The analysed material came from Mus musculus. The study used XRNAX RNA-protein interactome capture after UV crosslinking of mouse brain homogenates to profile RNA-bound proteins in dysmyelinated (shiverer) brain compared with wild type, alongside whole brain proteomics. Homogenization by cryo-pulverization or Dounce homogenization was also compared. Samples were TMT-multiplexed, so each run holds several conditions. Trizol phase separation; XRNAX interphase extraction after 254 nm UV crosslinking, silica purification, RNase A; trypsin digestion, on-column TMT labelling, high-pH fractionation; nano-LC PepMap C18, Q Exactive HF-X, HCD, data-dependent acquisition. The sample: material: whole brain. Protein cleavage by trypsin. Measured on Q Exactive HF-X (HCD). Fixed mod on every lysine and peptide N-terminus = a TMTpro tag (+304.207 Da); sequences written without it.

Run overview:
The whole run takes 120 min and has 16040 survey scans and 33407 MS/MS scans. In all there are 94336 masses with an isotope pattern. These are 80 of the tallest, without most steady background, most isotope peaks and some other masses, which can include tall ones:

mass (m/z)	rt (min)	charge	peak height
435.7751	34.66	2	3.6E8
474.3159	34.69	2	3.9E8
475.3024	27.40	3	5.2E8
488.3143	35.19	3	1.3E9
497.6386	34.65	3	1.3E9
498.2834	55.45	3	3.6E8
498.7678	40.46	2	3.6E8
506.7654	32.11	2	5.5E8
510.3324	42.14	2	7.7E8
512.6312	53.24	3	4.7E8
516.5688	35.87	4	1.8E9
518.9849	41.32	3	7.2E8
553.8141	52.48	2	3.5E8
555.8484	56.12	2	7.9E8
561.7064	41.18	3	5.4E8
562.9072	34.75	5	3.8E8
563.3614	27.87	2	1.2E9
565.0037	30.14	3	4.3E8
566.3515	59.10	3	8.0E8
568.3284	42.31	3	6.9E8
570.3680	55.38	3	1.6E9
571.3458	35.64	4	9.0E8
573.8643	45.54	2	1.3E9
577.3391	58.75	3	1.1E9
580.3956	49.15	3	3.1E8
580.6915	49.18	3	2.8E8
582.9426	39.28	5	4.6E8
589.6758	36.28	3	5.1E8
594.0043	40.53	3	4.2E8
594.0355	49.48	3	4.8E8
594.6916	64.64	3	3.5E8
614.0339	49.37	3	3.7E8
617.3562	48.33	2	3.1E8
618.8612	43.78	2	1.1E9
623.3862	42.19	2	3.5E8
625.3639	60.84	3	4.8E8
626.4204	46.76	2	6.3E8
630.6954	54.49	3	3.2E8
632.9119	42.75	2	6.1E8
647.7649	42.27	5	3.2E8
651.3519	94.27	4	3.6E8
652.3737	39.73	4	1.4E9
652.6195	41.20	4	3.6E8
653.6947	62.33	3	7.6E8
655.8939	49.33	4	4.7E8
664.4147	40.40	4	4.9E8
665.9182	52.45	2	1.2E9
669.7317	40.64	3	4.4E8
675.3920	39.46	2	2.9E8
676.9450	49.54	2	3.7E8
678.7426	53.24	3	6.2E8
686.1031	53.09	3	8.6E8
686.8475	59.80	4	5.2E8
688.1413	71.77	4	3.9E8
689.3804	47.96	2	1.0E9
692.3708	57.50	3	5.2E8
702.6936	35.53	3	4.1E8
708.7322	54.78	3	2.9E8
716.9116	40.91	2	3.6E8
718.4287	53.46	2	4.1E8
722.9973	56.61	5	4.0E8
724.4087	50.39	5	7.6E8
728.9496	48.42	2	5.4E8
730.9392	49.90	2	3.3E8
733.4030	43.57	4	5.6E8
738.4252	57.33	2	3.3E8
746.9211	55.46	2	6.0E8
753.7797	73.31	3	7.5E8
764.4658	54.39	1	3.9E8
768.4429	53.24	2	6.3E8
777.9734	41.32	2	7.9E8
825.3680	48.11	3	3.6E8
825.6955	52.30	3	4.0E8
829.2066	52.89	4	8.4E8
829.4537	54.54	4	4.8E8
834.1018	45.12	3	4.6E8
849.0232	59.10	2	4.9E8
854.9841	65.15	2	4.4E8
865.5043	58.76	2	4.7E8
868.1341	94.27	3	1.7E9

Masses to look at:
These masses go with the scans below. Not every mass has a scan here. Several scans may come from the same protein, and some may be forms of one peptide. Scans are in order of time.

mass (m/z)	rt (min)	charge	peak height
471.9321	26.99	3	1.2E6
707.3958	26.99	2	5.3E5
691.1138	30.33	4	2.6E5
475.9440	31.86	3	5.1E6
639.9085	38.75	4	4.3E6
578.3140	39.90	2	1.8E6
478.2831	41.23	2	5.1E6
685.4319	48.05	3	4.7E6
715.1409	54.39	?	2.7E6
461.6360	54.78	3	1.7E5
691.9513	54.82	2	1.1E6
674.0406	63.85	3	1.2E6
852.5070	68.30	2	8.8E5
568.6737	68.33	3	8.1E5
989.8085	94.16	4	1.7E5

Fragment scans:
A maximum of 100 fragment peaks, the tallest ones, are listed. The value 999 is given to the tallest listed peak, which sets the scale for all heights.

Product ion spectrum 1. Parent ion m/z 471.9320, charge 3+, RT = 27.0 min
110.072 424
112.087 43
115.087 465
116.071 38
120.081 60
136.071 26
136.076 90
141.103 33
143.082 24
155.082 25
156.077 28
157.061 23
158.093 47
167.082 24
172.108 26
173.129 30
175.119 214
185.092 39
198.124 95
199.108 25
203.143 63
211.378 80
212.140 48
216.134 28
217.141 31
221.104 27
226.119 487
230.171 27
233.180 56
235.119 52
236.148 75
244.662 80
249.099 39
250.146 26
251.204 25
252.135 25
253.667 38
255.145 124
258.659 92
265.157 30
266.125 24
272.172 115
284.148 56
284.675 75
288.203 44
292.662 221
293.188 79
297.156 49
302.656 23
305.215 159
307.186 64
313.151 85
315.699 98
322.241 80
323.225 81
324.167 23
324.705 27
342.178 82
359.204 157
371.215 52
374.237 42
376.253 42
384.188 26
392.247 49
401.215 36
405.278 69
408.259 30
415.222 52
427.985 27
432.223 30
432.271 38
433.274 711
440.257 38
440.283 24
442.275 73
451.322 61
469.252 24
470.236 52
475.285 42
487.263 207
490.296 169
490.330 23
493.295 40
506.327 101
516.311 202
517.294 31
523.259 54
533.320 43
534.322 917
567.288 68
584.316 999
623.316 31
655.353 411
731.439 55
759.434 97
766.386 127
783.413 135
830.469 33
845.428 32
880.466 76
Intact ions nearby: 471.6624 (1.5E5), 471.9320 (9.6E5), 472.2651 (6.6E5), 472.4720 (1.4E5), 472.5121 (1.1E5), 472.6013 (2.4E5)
Assigned peaks: 175.119 y1+, 272.172 y2+, 359.204 y3+, 487.263 y4+, 584.316 y5+, 292.662 y5++, 655.353 y6+, 783.413 y7+, 880.466 y8+, 433.274 b1+, 534.322 b2+, 759.434 b4+, 830.469 b5+, 158.093 y1-NH3+, 255.145 y2-NH3+, 342.178 y3-NH3+, 469.252 y4-H2O+, 470.236 y4-NH3+, 567.288 y5-NH3+, 284.148 y5-NH3++, 766.386 y7-NH3+, 432.223 y8-NH3++, 516.311 b2-H2O+, 517.294 b2-NH3+, 405.278 a1+, 506.327 a2+, 731.439 a4+, 167.082 internal SP-H2O, 185.092 internal SP, 198.124 internal PQ-CO, 199.108 internal TP, 226.119 internal PQ, 297.156 internal PQA, 313.151 internal PQS, 384.188 internal APQS, 112.087 imm(R-NH3), 305.215 tag ion
Shortlist:
  QTPQAPQSPR	almost certain, 99%

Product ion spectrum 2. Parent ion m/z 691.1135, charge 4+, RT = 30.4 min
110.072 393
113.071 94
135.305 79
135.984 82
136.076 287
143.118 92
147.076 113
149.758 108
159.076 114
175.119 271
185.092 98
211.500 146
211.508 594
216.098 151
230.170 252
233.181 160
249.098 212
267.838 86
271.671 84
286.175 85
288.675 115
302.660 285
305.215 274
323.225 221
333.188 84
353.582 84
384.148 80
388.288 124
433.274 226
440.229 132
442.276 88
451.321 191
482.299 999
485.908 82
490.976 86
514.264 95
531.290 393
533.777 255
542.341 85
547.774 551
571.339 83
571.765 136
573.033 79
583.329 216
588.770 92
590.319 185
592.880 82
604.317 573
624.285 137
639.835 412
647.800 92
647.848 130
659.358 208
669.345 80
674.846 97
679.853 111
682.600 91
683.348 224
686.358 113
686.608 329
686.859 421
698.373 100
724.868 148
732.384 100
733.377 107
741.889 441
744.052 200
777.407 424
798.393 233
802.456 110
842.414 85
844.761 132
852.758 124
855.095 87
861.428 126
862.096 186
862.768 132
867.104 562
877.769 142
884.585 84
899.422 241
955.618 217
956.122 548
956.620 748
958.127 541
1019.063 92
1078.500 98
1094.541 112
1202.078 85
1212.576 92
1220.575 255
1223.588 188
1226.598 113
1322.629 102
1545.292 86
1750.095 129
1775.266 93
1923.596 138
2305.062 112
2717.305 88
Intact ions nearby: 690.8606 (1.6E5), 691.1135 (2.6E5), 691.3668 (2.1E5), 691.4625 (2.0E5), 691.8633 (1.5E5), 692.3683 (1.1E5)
Assigned peaks: 175.119 y1+, 333.188 y3+, 531.290 y5+, 482.299 y6++, 583.329 y8++, 647.848 y9++, 698.373 y10++, 741.889 y11++, 777.407 y12++, 288.675 b2++, 440.229 b5++, 1094.541 b7+, 547.774 b7++, 604.317 b8++, 639.835 b9++, 683.348 b10++, 798.393 b12++, 899.422 b14++, 744.052 b15+++, 862.768 b19+++, 514.264 y5-NH3+, 733.377 b4-NH3+, 724.868 b11-H2O++, 686.358 parent-H2O++++, 686.608 parent-NH3++++, 305.215 tag ion, 686.859 parent-NH3++++ isotope
Shortlist:
  RDSSESQLASTESDKPTTGR at M+1	almost certain, 99%

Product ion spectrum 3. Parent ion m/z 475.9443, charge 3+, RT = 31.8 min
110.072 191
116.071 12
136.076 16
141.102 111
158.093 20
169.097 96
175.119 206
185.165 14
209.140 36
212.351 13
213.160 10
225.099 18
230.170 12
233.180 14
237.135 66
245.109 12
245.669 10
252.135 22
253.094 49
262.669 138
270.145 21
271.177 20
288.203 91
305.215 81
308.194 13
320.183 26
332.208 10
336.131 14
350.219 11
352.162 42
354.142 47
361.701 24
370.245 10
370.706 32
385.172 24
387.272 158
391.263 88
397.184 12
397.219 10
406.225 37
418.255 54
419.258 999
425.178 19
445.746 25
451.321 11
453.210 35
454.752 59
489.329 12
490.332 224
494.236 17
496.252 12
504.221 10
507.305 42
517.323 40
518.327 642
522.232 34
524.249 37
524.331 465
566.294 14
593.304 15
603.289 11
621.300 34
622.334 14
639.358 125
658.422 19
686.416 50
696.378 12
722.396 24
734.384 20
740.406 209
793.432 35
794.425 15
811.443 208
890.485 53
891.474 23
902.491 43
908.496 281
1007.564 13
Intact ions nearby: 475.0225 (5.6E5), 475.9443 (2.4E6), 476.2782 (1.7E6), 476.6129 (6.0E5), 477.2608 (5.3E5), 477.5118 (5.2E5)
Assigned peaks: 175.119 y1+, 288.203 y2+, 387.272 y3+, 524.331 y4+, 262.669 y4++, 639.358 y5+, 320.183 y5++, 740.406 y6+, 370.706 y6++, 811.443 y7+, 406.225 y7++, 908.496 y8+, 454.752 y8++, 1007.564 y9+, 419.258 b1+, 518.327 b2+, 686.416 b4+, 902.491 b6+, 158.093 y1-NH3+, 271.177 y2-NH3+, 370.245 y3-NH3+, 507.305 y4-NH3+, 622.334 y5-NH3+, 722.396 y6-H2O+, 361.701 y6-H2O++, 793.432 y7-H2O+, 397.219 y7-H2O++, 890.485 y8-H2O+, 891.474 y8-NH3+, 445.746 y8-H2O++, 391.263 a1+, 490.332 a2+, 658.422 a4+, 141.102 internal PA-CO, 169.097 internal PA, 185.165 internal VI-CO, 209.140 internal HV-CO, 213.160 internal VI, 225.099 internal DH-CO, 237.135 internal HV, 252.135 internal PAT-H2O, 253.094 internal DH, 270.145 internal PAT, 336.131 internal TDH-H2O, 350.219 internal HVI, 352.162 internal DHV, 354.142 internal TDH, 385.172 internal PATD, 425.178 internal ATDH, 453.210 internal TDHV, 522.232 internal PATDH, 621.300 internal PATDHV, 110.072 imm(H), 305.215 tag ion
Shortlist:
  NVPATDHVIR	almost certain, 99%

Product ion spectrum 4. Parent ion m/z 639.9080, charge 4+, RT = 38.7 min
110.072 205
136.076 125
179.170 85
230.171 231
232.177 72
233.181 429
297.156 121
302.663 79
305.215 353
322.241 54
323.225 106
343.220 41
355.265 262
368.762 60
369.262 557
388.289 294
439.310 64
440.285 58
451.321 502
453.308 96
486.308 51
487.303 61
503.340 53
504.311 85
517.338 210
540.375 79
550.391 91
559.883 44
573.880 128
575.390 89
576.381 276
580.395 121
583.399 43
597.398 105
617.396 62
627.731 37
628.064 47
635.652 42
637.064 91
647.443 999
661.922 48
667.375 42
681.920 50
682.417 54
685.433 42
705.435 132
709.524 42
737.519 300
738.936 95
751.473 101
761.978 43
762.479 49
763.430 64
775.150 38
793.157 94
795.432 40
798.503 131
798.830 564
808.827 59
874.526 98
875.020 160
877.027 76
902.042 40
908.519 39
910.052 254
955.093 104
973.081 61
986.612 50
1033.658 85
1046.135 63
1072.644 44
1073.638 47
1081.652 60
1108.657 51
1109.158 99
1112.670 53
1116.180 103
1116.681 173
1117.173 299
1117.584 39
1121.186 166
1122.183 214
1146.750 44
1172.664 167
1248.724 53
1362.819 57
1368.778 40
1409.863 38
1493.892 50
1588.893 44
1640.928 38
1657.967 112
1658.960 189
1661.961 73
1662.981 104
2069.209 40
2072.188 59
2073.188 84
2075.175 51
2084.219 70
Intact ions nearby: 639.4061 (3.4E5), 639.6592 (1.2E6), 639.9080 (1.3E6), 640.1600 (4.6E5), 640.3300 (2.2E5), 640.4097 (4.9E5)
Assigned peaks: 451.321 y1+, 550.391 y2+, 647.443 y3+, 540.375 y4++, 597.398 y5++, 661.922 y6++, 1409.863 y7+, 705.435 y7++, 761.978 y8++, 910.052 y11++, 737.519 b1+, 369.262 b1++, 453.308 b3++, 1033.658 b4+, 517.338 b4++, 1146.750 b5+, 573.880 b5++, 617.396 b6++, 1362.819 b7+, 681.920 b7++, 738.936 b8++, 955.093 b9++, 637.064 b9+++, 709.524 a1+, 297.156 internal PAQ, 763.430 internal SENK, 305.215 tag ion, 682.417 b7++ isotope, 762.479 y8++ isotope
Shortlist:
  KPAQLSENKPVK at M+1	almost certain, 99%

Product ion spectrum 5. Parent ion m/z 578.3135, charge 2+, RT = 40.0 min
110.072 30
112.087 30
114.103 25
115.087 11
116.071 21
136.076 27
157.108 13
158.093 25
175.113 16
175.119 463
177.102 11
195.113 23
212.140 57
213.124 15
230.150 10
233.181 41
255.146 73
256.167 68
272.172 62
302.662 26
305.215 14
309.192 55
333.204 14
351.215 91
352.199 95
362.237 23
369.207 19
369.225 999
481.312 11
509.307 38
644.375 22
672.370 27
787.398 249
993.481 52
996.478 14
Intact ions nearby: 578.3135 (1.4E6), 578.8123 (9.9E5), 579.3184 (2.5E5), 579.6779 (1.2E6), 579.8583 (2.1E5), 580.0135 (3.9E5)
Assigned peaks: 175.119 y1+, 272.172 y2+, 369.225 y3+, 362.237 b1+, 509.307 b2+, 672.370 b3+, 787.398 b4+, 157.108 y1-H2O+, 158.093 y1-NH3+, 255.146 y2-NH3+, 351.215 y3-H2O+, 352.199 y3-NH3+, 481.312 a2+, 644.375 a3+, 195.113 internal PP, 112.087 imm(R-NH3), 136.076 imm(Y), 305.215 tag ion
Shortlist:
  GFYDPPR	almost certain, 98%

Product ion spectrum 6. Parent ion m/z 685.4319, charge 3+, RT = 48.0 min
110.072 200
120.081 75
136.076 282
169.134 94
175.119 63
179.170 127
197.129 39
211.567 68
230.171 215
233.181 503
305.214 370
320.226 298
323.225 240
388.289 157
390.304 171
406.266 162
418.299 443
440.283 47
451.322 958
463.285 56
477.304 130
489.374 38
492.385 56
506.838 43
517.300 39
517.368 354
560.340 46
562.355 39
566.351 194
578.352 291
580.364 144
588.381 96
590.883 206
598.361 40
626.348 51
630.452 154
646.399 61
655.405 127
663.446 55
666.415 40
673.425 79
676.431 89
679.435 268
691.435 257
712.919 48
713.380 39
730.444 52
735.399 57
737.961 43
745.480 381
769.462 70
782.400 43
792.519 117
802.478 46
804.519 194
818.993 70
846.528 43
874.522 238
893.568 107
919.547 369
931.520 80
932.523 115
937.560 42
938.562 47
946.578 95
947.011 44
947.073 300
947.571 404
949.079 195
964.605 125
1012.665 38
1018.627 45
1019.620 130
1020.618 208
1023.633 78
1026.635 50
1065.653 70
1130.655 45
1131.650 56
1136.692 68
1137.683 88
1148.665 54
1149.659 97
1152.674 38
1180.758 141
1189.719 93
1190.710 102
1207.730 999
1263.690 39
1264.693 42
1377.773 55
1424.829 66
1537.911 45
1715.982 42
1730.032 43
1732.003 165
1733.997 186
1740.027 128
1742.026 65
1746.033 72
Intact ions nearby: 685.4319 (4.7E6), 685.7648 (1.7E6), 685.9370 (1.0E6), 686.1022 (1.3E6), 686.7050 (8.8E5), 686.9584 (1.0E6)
Assigned peaks: 451.322 y1+, 580.364 y2+, 1012.665 y3+, 506.838 y3++, 1180.758 y5+, 590.883 y5++, 655.405 y6++, 1424.829 y7+, 712.919 y7++, 1537.911 y8+, 769.462 y8++, 818.993 y9++, 418.299 b1+, 517.368 b2+, 630.452 b3+, 745.480 b4+, 874.522 b5+, 737.961 b8++, 802.478 b9++, 562.355 y2-H2O+, 646.399 y6-H2O++, 390.304 a1+, 489.374 a2+, 846.528 a5+, 730.444 internal EPAK, 305.214 tag ion
Shortlist:
  LVIDEPAKEK	almost certain, 99%

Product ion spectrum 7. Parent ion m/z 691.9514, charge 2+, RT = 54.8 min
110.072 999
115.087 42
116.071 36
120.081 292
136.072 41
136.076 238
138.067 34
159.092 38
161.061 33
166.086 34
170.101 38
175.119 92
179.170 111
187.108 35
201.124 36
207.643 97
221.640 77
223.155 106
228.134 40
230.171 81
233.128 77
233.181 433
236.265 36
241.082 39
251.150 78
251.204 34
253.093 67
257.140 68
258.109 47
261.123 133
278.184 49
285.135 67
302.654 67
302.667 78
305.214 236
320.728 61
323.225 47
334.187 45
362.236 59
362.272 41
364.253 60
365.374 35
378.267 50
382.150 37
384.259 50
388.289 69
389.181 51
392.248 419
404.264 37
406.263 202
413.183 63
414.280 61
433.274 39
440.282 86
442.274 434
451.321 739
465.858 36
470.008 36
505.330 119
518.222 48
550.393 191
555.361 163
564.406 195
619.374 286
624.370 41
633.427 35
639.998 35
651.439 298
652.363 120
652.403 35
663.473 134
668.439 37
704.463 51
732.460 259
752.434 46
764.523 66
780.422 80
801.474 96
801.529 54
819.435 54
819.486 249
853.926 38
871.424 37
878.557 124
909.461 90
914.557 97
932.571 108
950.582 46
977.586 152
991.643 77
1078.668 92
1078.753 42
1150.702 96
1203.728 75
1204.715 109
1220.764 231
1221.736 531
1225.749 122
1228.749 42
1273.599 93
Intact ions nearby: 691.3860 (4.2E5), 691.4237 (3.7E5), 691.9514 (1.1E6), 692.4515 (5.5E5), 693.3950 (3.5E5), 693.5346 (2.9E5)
Assigned peaks: 451.321 y1+, 564.406 y2+, 651.439 y3+, 764.523 y4+, 878.557 y5+, 991.643 y6+, 392.248 b1+, 505.330 b2+, 619.374 b3+, 732.460 b4+, 819.486 b5+, 932.571 b6+, 633.427 y3-H2O+, 801.474 b5-H2O+, 914.557 b6-H2O+, 364.253 a1+, 704.463 a4+, 305.214 tag ion
Shortlist:
  SLNLSLK	almost certain, 99%
Another precursor seems to contribute: SPYQEFTDHLVK, 3+, precursor 691.39. Ions: 550.393 y2+, 652.363 b3+, 663.473 y3+, 780.422 b4+, 909.461 b5+

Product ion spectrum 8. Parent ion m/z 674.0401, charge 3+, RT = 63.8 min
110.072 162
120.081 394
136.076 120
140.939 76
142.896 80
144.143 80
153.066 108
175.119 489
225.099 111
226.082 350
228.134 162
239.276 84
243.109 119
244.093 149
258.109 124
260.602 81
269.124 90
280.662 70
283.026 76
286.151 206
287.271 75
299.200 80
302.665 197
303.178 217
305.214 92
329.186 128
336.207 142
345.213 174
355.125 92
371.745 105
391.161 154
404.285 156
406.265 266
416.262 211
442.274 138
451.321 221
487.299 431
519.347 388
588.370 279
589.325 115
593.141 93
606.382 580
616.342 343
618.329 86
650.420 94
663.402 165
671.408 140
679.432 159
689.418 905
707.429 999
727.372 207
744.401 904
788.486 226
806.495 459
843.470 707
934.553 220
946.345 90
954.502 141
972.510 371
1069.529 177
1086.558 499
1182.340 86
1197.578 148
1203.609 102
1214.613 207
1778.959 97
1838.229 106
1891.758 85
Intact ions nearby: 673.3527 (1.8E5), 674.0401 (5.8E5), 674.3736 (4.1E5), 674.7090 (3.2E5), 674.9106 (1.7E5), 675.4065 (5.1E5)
Assigned peaks: 175.119 y1+, 303.178 y2+, 416.262 y3+, 487.299 y4+, 616.342 y5+, 744.401 y6+, 843.470 y7+, 972.510 y8+, 1086.558 y9+, 1214.613 y10+, 406.265 b1+, 519.347 b2+, 606.382 b3+, 707.429 b4+, 806.495 b5+, 934.553 b6+, 286.151 y2-NH3+, 727.372 y6-NH3+, 954.502 y8-H2O+, 1069.529 y9-NH3+, 1197.578 y10-NH3+, 588.370 b3-H2O+, 689.418 b4-H2O+, 788.486 b5-H2O+, 679.432 a4+, 226.082 internal NE-H2O, 228.134 internal VQ, 243.109 internal QN, 244.093 internal NE, 258.109 internal QE, 305.214 tag ion
Shortlist:
  TLSTVQNEVQEALQR	almost certain, 99%

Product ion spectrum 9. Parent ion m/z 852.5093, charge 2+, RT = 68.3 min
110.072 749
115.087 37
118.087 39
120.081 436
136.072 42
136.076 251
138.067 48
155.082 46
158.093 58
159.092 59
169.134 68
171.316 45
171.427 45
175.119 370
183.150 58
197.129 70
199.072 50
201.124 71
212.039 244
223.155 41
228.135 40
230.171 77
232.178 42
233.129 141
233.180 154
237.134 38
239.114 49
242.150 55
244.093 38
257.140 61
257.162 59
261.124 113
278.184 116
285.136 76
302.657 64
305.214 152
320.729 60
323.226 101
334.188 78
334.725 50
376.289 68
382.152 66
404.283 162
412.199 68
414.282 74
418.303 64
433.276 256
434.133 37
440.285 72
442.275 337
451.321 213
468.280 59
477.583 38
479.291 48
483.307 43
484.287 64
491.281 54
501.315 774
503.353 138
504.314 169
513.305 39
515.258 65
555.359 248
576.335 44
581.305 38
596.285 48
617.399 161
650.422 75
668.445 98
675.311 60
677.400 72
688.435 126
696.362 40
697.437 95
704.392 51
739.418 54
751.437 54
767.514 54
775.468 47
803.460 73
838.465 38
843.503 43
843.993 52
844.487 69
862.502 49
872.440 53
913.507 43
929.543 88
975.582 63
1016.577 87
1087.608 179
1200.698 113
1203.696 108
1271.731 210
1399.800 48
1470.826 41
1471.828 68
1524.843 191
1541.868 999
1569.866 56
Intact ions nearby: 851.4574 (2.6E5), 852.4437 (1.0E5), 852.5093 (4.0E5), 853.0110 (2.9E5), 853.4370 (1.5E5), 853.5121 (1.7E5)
Assigned peaks: 175.119 y1+, 501.315 y4+, 929.543 y8+, 1016.577 y9+, 1087.608 y10+, 1200.698 y11+, 1271.731 y12+, 433.276 b1+, 504.314 b2+, 617.399 b3+, 688.435 b4+, 775.468 b5+, 862.502 b6+, 975.582 b7+, 1203.696 b9+, 158.093 y1-NH3+, 257.162 y2-NH3+, 483.307 y4-H2O+, 484.287 y4-NH3+, 844.487 b6-H2O+, 843.503 parent-H2O++, 843.993 parent-NH3++, 305.214 tag ion
Shortlist:
  QALASSILDQVVR	almost certain, 99%

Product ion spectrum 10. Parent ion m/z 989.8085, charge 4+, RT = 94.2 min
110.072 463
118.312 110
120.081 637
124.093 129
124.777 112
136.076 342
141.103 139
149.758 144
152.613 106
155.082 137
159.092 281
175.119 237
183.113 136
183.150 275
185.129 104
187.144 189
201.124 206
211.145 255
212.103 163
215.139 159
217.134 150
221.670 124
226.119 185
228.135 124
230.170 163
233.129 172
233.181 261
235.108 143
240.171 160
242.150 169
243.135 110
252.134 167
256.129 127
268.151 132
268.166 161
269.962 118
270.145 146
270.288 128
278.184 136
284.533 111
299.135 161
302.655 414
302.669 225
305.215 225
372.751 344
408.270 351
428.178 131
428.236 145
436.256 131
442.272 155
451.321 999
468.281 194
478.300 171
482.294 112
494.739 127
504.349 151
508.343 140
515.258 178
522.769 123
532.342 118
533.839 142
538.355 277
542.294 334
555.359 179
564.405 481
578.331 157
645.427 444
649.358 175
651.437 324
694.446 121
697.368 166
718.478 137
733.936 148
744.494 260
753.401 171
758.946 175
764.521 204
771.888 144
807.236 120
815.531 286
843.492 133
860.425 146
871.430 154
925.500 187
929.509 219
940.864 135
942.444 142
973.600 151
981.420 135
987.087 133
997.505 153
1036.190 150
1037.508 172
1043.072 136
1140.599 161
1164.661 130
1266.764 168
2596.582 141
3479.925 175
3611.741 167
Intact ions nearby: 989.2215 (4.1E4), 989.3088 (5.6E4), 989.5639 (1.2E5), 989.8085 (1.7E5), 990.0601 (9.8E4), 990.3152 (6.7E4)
Assigned peaks: none made
Shortlist: unknown

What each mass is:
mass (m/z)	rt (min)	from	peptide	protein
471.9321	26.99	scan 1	QTPQAPQSPR	Tpr
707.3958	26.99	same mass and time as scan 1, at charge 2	QTPQAPQSPR	Tpr
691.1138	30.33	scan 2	RDSSESQLASTESDKPTTGR at M+1	Ark2n
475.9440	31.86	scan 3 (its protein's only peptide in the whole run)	NVPATDHVIR	Nrg2 (rests on one peptide)
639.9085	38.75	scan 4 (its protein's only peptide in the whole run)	KPAQLSENKPVK at M+1	Nktr (rests on one peptide)
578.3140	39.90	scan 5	GFYDPPR	Hnrnph3
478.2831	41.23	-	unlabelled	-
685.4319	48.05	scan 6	LVIDEPAKEK	Hdgf
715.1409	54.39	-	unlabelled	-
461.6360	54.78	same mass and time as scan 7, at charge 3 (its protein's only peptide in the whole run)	SLNLSLK	Mtnd5 (rests on one peptide)
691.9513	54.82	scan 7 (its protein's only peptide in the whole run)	SLNLSLK	Mtnd5 (rests on one peptide)
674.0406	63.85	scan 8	TLSTVQNEVQEALQR	Tpr
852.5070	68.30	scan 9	QALASSILDQVVR	Mrps30
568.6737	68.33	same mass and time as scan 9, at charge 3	QALASSILDQVVR	Mrps30
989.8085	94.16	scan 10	unlabelled	-

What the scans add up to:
- Scans 1 and 8: 2 peptides of Nucleoprotein TPR (Tpr, F6ZDS4). These scans cover residues 1113-1127 and 2134-2143 of its 2431 residues.